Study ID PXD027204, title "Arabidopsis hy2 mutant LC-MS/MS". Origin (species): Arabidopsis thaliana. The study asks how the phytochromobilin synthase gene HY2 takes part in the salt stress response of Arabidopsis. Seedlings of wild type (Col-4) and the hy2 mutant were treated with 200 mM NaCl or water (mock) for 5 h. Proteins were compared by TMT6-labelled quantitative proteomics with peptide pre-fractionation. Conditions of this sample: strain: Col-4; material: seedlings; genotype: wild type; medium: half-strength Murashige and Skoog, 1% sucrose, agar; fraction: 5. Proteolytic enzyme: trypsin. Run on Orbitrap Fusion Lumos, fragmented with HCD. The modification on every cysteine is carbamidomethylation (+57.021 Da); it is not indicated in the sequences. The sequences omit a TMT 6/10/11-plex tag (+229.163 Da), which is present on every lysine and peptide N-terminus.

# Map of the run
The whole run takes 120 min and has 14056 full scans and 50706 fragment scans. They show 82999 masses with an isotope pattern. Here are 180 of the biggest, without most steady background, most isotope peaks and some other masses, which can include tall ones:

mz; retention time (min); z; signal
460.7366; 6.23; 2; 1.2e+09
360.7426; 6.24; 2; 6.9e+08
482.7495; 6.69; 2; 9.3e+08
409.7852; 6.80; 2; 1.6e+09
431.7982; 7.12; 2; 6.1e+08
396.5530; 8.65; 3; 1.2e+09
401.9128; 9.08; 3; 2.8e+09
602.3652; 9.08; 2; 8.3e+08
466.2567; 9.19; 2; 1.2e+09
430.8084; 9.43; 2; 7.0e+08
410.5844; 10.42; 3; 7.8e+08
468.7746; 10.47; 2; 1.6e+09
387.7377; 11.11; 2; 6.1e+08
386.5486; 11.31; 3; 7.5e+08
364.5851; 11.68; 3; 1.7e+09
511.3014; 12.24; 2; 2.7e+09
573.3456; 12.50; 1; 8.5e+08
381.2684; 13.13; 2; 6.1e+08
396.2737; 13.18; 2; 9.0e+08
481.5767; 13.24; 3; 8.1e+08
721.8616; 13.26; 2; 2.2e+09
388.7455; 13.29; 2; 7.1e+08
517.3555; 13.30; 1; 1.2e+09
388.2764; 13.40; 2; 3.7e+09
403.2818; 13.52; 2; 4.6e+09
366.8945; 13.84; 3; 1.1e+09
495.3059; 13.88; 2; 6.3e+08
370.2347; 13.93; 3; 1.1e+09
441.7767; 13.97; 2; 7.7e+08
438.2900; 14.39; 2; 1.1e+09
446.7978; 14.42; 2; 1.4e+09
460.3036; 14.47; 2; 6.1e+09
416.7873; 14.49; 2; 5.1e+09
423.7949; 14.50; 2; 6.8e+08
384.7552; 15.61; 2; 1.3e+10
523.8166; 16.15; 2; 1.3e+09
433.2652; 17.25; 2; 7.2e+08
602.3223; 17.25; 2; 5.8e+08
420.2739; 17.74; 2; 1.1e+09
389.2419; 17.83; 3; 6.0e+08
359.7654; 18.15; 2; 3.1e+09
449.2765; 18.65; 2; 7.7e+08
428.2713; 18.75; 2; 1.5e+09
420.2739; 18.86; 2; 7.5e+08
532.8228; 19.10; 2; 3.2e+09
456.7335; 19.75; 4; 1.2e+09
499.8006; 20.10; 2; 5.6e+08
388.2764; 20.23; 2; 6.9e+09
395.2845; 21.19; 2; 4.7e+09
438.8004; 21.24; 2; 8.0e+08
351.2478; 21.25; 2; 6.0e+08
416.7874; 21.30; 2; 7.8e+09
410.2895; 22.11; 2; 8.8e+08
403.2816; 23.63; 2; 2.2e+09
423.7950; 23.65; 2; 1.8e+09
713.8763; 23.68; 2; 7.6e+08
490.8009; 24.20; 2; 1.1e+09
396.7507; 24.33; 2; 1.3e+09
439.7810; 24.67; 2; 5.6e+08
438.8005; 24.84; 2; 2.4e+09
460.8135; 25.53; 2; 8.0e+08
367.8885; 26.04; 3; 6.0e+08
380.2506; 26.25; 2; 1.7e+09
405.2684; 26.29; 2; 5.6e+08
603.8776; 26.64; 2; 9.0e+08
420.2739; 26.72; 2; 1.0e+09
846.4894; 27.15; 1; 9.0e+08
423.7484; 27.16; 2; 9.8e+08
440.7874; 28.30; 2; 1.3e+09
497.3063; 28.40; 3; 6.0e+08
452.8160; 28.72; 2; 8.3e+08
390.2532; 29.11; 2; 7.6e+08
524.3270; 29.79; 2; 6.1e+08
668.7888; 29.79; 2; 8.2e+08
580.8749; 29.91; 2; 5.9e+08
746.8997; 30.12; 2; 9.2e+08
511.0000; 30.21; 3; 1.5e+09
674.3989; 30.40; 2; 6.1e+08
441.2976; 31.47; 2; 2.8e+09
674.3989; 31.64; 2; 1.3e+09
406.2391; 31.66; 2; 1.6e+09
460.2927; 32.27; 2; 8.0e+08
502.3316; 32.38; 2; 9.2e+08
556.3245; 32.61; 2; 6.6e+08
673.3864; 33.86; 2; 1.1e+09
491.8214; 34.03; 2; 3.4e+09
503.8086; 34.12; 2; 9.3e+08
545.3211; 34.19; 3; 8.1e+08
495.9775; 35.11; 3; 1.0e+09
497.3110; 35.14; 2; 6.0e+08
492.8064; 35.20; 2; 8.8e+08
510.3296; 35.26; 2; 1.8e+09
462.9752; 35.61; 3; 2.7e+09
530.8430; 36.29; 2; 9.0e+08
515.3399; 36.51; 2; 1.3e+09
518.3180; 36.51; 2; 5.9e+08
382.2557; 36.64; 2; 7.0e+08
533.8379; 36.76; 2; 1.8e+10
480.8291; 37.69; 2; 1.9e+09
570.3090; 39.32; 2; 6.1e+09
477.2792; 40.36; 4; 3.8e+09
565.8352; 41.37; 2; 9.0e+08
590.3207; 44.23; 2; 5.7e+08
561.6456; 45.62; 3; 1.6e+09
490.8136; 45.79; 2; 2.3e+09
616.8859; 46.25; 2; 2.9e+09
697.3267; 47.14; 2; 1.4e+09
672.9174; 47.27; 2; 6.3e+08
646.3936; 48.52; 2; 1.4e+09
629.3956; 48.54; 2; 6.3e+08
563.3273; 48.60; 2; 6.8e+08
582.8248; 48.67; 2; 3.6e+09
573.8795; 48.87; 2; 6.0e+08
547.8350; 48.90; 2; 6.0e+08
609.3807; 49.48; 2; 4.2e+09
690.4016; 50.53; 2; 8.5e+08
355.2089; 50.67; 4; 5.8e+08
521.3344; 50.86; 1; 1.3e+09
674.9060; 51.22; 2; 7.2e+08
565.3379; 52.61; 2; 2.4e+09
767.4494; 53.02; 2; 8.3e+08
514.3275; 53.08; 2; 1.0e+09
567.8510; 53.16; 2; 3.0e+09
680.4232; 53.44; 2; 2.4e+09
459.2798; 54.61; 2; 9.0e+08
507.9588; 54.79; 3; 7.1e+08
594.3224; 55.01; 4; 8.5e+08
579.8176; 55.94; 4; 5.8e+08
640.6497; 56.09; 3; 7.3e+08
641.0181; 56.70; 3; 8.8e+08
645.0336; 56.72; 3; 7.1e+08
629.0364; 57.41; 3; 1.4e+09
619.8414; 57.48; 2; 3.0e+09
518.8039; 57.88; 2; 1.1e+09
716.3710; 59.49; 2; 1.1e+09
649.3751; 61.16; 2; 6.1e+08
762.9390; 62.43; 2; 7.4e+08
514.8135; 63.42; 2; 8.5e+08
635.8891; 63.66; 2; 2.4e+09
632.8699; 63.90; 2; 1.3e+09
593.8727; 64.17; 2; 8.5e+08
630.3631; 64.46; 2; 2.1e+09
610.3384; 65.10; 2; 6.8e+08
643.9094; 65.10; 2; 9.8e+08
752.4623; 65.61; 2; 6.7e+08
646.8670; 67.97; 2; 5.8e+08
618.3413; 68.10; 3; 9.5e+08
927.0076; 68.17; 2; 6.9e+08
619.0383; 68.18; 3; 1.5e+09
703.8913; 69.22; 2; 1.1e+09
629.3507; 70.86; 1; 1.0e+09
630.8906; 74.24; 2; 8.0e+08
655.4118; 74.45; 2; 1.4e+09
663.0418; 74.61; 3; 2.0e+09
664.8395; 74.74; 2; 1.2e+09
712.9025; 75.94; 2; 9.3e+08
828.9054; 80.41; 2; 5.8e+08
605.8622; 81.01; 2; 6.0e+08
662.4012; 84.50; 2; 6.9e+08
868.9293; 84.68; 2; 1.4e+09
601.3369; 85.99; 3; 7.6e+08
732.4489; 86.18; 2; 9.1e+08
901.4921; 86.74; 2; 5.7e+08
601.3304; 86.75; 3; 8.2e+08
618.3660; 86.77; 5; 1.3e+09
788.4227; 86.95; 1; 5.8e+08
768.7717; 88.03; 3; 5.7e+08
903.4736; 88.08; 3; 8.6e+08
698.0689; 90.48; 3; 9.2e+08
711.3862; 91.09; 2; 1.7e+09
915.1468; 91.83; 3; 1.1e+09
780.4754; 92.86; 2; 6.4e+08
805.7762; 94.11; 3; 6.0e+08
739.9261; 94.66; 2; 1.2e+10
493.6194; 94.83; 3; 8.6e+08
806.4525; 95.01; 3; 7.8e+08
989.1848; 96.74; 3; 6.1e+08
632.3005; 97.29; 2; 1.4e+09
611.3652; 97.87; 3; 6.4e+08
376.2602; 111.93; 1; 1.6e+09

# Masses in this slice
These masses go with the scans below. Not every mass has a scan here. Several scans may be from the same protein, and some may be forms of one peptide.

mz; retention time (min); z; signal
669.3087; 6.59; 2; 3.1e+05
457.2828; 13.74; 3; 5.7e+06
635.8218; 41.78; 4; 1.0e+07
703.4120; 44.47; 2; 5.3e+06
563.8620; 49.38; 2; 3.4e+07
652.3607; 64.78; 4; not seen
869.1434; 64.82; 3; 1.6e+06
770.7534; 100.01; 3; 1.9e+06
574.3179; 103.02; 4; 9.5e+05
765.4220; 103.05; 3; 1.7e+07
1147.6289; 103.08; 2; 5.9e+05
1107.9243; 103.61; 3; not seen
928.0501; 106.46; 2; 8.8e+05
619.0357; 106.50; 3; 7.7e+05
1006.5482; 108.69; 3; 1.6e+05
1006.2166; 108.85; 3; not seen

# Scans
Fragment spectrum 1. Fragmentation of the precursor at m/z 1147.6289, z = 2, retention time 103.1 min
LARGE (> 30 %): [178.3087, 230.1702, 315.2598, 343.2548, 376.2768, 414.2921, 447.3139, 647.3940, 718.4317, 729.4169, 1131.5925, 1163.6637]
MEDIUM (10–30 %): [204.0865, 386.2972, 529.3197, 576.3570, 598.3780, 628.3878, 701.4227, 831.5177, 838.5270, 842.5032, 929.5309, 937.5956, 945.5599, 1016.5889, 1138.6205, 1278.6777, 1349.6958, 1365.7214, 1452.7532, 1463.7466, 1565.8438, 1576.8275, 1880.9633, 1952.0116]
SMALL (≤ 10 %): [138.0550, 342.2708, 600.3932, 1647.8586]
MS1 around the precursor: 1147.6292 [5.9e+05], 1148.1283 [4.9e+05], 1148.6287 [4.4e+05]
Explained peaks: 230.1702: tag ion; 315.2598: a1; 343.2548: b1; 376.2768: y1; 386.2972: a2; 414.2921: b2; 447.3139: y2; 576.3570: y3; 598.3780: b4; 647.3940: y4; 701.4227: a5; 718.4317: y5; 729.4169: b5; 831.5177: y6; 842.5032: b6; 929.5309: b7; 945.5599: y7; 1016.5889: y8; 1131.5925: b9; 1138.6205: p-H2O++; 1163.6637: y9; 1349.6958: b11; 1365.7214: y11; 1452.7532: y12; 1463.7466: b12; 1565.8438: y13; 1576.8275: b13; 1647.8586: b14; 1880.9633: y16; 1952.0116: y17
Likeliest peptide: IAPSMLSSDFANLAAEAK
ID confidence: 99%

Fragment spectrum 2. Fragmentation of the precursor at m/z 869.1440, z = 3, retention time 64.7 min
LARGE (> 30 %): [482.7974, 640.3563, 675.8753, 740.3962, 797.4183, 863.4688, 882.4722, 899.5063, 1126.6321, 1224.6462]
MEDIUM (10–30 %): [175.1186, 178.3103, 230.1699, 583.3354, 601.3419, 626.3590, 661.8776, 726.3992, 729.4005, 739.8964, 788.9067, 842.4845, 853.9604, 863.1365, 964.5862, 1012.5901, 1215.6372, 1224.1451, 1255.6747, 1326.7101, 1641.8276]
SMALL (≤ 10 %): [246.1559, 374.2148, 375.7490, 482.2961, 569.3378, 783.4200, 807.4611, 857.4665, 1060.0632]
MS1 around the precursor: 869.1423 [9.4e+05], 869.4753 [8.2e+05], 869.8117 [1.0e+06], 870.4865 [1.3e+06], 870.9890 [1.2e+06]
Explained peaks: 175.1186: y1; 230.1699: tag ion; 246.1559: y2; 374.2148: y3; 375.7490: b2++; 482.7974: b4++; 583.3354: b7++; 601.3419: y5; 640.3563: b8++; 675.8753: b9++; 729.4005: y6; 740.3962: b10++; 788.9067: b11-NH3++; 797.4183: b11++; 842.4845: y7; 853.9604: b12++; 863.1365: p-H2O+++; 863.4688: p-NH3+++; 882.4722: b13++; 899.5063: y8; 964.5862: b4; 1012.5901: y9; 1060.0632: b16++; 1126.6321: y10; 1255.6747: y11; 1326.7101: y12; 1641.8276: y16
Likeliest peptide: YKVDGGSNAENLGLQNIQAR
ID confidence: 99%

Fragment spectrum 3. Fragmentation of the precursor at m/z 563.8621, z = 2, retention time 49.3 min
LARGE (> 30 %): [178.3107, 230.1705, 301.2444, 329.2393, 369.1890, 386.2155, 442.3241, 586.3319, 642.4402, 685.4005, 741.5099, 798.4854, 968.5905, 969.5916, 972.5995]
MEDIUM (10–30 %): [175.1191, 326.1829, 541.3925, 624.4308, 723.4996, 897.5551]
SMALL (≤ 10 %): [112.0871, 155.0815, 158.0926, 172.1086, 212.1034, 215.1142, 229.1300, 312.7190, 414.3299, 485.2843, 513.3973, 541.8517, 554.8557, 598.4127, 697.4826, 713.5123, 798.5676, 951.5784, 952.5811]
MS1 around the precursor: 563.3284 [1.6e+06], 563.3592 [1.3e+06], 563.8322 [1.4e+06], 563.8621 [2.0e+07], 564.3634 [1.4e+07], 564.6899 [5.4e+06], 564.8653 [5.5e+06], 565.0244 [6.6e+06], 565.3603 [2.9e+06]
Explained peaks: 112.0871: imm R-NH3; 155.0815: internal PG; 158.0926: y1-NH3; 175.1191: y1; 212.1034: internal PGG; 215.1142: y2-NH3; 230.1705: tag ion; 301.2444: a1; 329.2393: b1; 369.1890: y4-NH3; 386.2155: y4; 414.3299: a2; 442.3241: b2; 485.2843: y5; 513.3973: a3; 541.3925: b3; 554.8557: p-H2O++; 586.3319: y6; 624.4308: b4-H2O; 642.4402: b4; 685.4005: y7; 713.5123: a5; 723.4996: b5-H2O; 741.5099: b5; 798.4854: y8
Likeliest peptide: VLVTVPGGR
ID confidence: 99%

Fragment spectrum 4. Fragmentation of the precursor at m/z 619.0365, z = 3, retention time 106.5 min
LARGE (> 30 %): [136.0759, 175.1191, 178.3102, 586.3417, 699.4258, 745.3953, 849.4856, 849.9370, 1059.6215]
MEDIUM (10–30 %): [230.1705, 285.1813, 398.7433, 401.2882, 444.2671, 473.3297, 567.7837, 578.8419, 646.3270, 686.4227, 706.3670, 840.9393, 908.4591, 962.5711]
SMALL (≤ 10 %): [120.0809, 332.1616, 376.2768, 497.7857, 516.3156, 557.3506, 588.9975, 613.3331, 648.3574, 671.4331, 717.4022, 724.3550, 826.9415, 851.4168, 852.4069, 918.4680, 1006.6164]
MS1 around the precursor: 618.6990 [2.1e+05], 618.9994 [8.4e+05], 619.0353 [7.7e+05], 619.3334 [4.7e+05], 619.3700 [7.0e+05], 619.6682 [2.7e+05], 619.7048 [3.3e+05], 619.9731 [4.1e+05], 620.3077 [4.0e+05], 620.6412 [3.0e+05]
Explained peaks: 136.0759: imm Y; 175.1191: y1; 230.1705: tag ion; 401.2882: y3; 516.3156: y4; 578.8419: y10++; 586.3417: b3; 671.4331: a4; 686.4227: y6; 699.4258: b4; 849.4856: y7; 962.5711: y8; 1006.6164: b7; 1059.6215: y9
Likeliest peptide: QLDLPPLYVADLIR
ID confidence: 99%

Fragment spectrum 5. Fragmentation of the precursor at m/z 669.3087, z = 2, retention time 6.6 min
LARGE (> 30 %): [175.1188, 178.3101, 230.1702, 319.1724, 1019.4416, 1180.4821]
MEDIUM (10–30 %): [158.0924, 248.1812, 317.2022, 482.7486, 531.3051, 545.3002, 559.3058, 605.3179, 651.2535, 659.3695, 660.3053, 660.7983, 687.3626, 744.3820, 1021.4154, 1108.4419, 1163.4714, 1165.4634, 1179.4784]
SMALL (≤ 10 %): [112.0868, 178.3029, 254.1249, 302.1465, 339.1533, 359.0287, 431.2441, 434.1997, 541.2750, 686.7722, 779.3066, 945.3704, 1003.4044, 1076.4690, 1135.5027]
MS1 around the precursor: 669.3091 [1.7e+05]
Explained peaks: 112.0868: imm R-NH3; 158.0924: y1-NH3; 175.1188: y1; 230.1702: tag ion; 302.1465: y3-NH3; 317.2022: b1; 319.1724: y3; 431.2441: b2; 434.1997: y4; 531.3051: a3; 559.3058: b3; 651.2535: y6; 659.3695: a4; 660.3053: p-H2O++; 660.7983: p-NH3++; 687.3626: b4; 744.3820: b5; 779.3066: y7; 1003.4044: y9-H2O; 1019.4416: b7; 1021.4154: y9; 1076.4690: b8
Likeliest peptide: SNQQGCDGSR
ID confidence: 99%

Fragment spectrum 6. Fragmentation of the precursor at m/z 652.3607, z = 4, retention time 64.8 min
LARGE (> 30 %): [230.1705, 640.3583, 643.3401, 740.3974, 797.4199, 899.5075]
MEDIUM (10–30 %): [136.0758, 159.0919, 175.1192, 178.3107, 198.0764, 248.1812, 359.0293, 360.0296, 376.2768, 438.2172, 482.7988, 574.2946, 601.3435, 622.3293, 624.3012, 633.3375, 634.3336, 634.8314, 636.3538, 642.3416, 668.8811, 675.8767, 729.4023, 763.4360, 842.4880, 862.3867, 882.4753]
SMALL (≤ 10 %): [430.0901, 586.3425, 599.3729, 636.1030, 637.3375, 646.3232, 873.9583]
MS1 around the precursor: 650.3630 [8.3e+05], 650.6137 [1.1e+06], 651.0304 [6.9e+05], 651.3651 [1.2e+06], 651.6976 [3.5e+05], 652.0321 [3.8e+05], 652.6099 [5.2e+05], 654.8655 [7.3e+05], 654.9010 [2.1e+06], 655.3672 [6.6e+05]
Explained peaks: 136.0758: imm Y; 175.1192: y1; 230.1705: tag ion; 482.7988: b4++; 601.3435: y5; 640.3583: b8++; 675.8767: b9++; 729.4023: y6; 740.3974: b10++; 797.4199: b11++; 842.4880: y7; 873.9583: b13-NH3++; 882.4753: b13++; 899.5075: y8
Likeliest peptide: YKVDGGSNAENLGLQNIQAR at M+1
ID confidence: 99%

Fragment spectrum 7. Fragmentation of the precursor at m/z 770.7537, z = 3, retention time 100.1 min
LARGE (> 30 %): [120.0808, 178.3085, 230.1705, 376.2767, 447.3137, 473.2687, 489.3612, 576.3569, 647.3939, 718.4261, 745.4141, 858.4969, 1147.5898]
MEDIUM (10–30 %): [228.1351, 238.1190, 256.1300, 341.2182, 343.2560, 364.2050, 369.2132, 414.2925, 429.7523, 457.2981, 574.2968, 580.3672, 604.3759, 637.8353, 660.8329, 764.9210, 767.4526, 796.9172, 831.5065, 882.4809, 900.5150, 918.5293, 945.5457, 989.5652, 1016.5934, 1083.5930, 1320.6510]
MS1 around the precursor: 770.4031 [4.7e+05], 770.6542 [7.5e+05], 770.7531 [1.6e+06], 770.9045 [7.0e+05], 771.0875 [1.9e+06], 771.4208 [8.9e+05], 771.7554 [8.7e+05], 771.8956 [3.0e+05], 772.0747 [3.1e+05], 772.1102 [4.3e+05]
Against scan 1, this peptide measures about 16.00 Da heavier. The peaks in common include scan 1's b1, b2, y1, y2, y3, y4, y5 and y8. Shifted by that mass: scan 1's b5 to 745.4141, b6 to 858.4969, b9 to 1147.5898.
Explained peaks: 120.0808: imm F; 228.1351: internal NL; 230.1705: tag ion; 238.1190: internal APS-H2O; 256.1300: internal APS; 343.2560: b1; 376.2767: y1; 414.2925: b2; 447.3137: y2; 576.3569: y3; 580.3672: b4-H2O; 647.3939: y4; 718.4261: y5; 745.4141: b5; 858.4969: b6; 1016.5934: y8; 1083.5930: b9-CH4SO; 1147.5898: b9
Likeliest peptide: IAPSM(+15.99)LSSDFANLAAEAK
ID confidence: 99%
Probably mixed in: NIFNLSAPGTIICQPPEDDYDLK (4+), giving 457.2981: b2; 489.3612: y2; 767.4526: y4; 882.4809: y5; 918.5293: b6; 989.5652: b7; 1320.6510: y9

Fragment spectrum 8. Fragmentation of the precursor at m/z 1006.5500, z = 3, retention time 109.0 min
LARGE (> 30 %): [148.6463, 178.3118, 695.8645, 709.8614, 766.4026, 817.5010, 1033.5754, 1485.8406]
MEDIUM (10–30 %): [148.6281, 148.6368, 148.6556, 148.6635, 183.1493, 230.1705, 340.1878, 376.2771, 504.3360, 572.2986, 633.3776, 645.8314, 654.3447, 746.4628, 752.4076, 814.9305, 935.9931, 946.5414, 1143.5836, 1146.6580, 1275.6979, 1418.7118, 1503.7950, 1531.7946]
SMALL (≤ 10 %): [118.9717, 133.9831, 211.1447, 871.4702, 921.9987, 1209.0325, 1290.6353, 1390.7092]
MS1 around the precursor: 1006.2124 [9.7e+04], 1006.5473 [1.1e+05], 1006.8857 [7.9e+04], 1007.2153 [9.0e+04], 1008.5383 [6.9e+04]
Explained peaks: 183.1493: internal LP-CO; 211.1447: internal LP; 230.1705: tag ion; 340.1878: internal PIE; 376.2771: y1; 504.3360: y2; 572.2986: b7++; 633.3776: y3; 645.8314: b8++; 709.8614: b9++; 746.4628: y4; 766.4026: b10++; 814.9305: b11++; 817.5010: y5; 871.4702: b12++; 935.9931: b13++; 946.5414: y6; 1033.5754: y7; 1143.5836: b7; 1146.6580: y8; 1275.6979: y9; 1418.7118: b9; 1485.8406: y11; 1503.7950: a10; 1531.7946: b10
Likeliest peptide: QREELEEFQLPIEISEALEQK at M+1
ID confidence: 98%

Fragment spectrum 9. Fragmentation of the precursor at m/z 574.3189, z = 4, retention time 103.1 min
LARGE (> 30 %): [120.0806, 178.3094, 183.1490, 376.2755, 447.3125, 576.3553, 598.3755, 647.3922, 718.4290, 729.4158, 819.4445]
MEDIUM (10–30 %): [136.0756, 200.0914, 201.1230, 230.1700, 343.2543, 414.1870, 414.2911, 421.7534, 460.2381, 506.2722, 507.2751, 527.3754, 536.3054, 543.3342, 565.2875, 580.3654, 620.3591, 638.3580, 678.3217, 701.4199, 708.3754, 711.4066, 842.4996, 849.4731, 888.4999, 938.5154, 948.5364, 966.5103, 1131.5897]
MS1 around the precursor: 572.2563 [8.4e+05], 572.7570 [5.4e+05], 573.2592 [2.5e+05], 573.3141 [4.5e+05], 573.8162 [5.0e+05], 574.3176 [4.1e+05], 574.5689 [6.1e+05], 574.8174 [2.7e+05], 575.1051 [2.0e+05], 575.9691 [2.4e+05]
The same neutral mass as scan 1, at another charge and at about the same time. Shared peaks include that scan's b5, b6, b9, y1, y2, y3, y4 and y5.
Explained peaks: 120.0806: imm F; 201.1230: internal LS; 230.1700: tag ion; 343.2543: b1; 376.2755: y1; 414.2911: b2; 447.3125: y2; 576.3553: y3; 580.3654: b4-H2O; 598.3755: b4; 647.3922: y4; 701.4199: a5; 711.4066: b5-H2O; 718.4290: y5; 729.4158: b5; 842.4996: b6; 1131.5897: b9
Likeliest peptide: IAPSMLSSDFANLAAEAK
ID confidence: 99%

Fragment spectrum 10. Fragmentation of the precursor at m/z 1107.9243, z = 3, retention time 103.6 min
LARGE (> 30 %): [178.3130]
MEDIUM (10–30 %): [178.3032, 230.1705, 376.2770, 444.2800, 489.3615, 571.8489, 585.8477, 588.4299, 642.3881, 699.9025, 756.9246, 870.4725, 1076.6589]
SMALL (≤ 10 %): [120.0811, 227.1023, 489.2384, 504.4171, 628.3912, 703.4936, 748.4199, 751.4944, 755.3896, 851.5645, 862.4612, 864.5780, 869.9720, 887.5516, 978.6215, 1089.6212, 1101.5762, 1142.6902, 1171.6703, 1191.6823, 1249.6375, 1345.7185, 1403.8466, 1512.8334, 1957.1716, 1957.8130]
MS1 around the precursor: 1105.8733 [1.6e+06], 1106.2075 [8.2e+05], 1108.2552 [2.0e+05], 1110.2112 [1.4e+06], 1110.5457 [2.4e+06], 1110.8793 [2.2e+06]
Explained peaks: none made
Likeliest peptide: unknown

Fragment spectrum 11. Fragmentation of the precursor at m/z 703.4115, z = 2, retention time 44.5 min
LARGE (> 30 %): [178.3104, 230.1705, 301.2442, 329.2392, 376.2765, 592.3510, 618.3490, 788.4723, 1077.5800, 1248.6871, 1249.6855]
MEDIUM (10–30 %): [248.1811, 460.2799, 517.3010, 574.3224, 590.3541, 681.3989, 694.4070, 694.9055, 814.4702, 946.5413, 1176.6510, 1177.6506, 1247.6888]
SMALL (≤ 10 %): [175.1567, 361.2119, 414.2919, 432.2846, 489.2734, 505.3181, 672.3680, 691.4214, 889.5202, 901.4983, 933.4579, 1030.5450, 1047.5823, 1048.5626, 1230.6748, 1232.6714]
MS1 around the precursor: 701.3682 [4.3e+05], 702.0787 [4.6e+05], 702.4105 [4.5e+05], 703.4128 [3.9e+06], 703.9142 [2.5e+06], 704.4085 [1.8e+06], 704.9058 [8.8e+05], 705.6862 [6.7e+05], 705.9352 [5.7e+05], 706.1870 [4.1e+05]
Explained peaks: 230.1705: tag ion; 301.2442: a1; 329.2392: b1; 376.2765: y1; 432.2846: a2; 460.2799: b2; 505.3181: y2; 517.3010: b3; 590.3541: a4; 592.3510: y3; 618.3490: b4; 691.4214: y4; 694.4070: p-H2O++; 694.9055: p-H2O++ isotope; 788.4723: y5; 814.4702: b6; 889.5202: y6; 901.4983: b7; 946.5413: y7; 1030.5450: b8; 1077.5800: y8
Likeliest peptide: VMGTPVSEK
ID confidence: 99%

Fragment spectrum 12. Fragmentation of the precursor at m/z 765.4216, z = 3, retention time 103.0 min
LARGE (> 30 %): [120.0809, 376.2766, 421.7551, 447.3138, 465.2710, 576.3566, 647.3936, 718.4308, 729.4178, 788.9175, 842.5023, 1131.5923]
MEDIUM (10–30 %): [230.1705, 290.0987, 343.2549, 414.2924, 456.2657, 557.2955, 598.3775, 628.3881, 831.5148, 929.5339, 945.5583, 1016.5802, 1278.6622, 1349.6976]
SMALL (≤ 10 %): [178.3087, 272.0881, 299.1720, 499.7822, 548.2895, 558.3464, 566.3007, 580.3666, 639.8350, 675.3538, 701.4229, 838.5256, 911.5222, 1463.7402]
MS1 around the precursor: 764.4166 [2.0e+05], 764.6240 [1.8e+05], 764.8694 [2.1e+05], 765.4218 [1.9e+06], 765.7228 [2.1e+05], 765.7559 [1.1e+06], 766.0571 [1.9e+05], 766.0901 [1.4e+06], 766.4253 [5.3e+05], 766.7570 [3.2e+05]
Same neutral mass as scan 1, at another charge and at about the same time. Recurring here: that scan's b12, y1, y2, y3, y4, y5, y6 and y7.
Explained peaks: 120.0809: imm F; 230.1705: tag ion; 272.0881: internal SSD-H2O; 290.0987: internal SSD; 299.1720: internal ANL; 343.2549: b1; 376.2766: y1; 414.2924: b2; 447.3138: y2; 558.3464: y3-H2O; 576.3566: y3; 580.3666: b4-H2O; 598.3775: b4; 647.3936: y4; 701.4229: a5; 718.4308: y5; 729.4178: b5; 831.5148: y6; 842.5023: b6; 911.5222: b7-H2O; 929.5339: b7; 945.5583: y7; 1131.5923: b9; 1278.6622: b10; 1349.6976: b11; 1463.7402: b12
Likeliest peptide: IAPSMLSSDFANLAAEAK
ID confidence: 99%

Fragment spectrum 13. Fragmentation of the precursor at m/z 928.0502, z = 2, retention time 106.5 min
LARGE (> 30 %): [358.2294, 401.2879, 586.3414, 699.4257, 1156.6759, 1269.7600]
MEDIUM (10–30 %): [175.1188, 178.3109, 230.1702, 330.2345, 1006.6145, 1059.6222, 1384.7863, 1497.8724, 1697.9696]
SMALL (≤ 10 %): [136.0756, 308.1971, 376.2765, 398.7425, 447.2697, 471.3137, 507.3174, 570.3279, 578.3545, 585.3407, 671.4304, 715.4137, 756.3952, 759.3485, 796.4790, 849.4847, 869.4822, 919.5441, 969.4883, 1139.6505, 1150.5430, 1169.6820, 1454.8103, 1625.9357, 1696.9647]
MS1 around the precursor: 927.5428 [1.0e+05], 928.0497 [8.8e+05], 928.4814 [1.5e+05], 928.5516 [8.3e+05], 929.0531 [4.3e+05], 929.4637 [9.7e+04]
Same neutral mass as scan 4, at another charge and at about the same time. Shared peaks include that scan's b3, b4, b7, y1, y3, y7 and y9.
Explained peaks: 136.0756: imm Y; 175.1188: y1; 230.1702: tag ion; 308.1971: internal LPP; 330.2345: a1; 358.2294: b1; 401.2879: y3; 471.3137: b2; 570.3279: y5-NH3; 586.3414: b3; 671.4304: a4; 699.4257: b4; 796.4790: b5; 849.4847: y7; 919.5441: p-NH3++; 1006.6145: b7; 1059.6222: y9; 1139.6505: y10-NH3; 1156.6759: y10; 1169.6820: b8; 1269.7600: y11; 1384.7863: y12; 1454.8103: b11; 1497.8724: y13
Likeliest peptide: QLDLPPLYVADLIR
ID confidence: 99%

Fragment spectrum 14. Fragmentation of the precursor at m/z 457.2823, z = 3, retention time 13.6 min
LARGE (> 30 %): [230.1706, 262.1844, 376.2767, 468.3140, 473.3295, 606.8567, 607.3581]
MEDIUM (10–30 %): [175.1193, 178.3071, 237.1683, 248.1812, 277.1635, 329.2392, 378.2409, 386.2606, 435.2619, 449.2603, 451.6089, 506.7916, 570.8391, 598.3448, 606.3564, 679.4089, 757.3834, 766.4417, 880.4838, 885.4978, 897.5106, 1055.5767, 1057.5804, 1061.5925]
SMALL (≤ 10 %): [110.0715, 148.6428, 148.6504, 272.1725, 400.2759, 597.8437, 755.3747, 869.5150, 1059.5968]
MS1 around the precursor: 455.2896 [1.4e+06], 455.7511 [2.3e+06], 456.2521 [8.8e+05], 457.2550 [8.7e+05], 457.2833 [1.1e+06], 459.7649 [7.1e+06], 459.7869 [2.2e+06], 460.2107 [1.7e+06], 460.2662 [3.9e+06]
Explained peaks: 230.1706: tag ion; 237.1683: y2++; 329.2392: b1; 376.2767: y1; 449.2603: b6++; 451.6089: p-NH3+++; 468.3140: b2-NH3; 473.3295: y2; 679.4089: b4-NH3; 766.4417: b5-NH3; 869.5150: a6; 880.4838: b6-NH3; 885.4978: y6; 897.5106: b6
Likeliest peptide: VRPNSNPK
ID confidence: 99%

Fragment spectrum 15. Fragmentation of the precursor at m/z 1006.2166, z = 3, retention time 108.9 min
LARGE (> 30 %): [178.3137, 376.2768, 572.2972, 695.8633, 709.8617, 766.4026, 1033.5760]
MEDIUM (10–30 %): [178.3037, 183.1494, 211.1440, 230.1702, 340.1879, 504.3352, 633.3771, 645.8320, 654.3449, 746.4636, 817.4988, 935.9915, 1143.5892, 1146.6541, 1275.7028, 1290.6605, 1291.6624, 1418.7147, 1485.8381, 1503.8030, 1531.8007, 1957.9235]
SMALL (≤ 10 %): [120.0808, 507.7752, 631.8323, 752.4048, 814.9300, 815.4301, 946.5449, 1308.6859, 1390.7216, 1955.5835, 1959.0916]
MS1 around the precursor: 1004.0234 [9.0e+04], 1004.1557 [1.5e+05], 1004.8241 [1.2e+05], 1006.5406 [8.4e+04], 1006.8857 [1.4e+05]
Explained peaks: 120.0808: imm F; 183.1494: internal LP-CO; 211.1440: internal LP; 230.1702: tag ion; 340.1879: internal PIE; 376.2768: y1; 504.3352: y2; 507.7752: b6++; 572.2972: b7++; 633.3771: y3; 645.8320: b8++; 709.8617: b9++; 746.4636: y4; 766.4026: b10++; 814.9300: b11++; 815.4301: b11++ isotope; 817.4988: y5; 935.9915: b13++; 946.5449: y6; 1033.5760: y7; 1143.5892: b7; 1146.6541: y8; 1275.7028: y9; 1290.6605: b8; 1291.6624: b8 isotope; 1390.7216: a9; 1418.7147: b9; 1485.8381: y11; 1503.8030: a10; 1531.8007: b10
Likeliest peptide: QREELEEFQLPIEISEALEQK
ID confidence: 98%

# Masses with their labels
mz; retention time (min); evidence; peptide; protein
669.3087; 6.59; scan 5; SNQQGCDGSR; At1g55090
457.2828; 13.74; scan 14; VRPNSNPK; IQD14
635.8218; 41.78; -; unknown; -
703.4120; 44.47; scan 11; VMGTPVSEK; IQD14
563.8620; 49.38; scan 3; VLVTVPGGR; PTAC6
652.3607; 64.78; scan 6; YKVDGGSNAENLGLQNIQAR at M+1; At1g55090
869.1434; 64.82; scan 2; YKVDGGSNAENLGLQNIQAR; At1g55090
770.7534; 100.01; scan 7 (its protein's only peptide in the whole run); IAPSM(+15.99)LSSDFANLAAEAK; ribulose-phosphate 3-epimerase (A0A7G2E5Z7) (rests on one peptide)
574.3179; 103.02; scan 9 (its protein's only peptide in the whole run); IAPSMLSSDFANLAAEAK; ribulose-phosphate 3-epimerase (A0A7G2E5Z7) (rests on one peptide)
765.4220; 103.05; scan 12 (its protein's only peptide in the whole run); IAPSMLSSDFANLAAEAK; ribulose-phosphate 3-epimerase (A0A7G2E5Z7) (rests on one peptide)
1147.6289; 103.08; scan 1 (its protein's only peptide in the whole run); IAPSMLSSDFANLAAEAK; ribulose-phosphate 3-epimerase (A0A7G2E5Z7) (rests on one peptide)
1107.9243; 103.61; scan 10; unknown; -
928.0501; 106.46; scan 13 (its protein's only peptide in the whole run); QLDLPPLYVADLIR; At4g21770 (rests on one peptide)
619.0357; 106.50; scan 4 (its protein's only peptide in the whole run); QLDLPPLYVADLIR; At4g21770 (rests on one peptide)
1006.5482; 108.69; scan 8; QREELEEFQLPIEISEALEQK at M+1; At1g55090
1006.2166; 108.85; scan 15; QREELEEFQLPIEISEALEQK; At1g55090

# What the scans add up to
- Scans 2, 5, 6, 8 and 15: 3 peptides of Glutamine-dependent NAD(+) synthetase (At1g55090, Q9C723). These scans cover residues 133-153, 229-238 and 468-487 of its 725 residues.
- Scans 11 and 14: 2 peptides of Protein IQ-DOMAIN 14 (IQD14, Q8LPG9). These scans cover residues 579-586 and 589-597 of its 668 residues.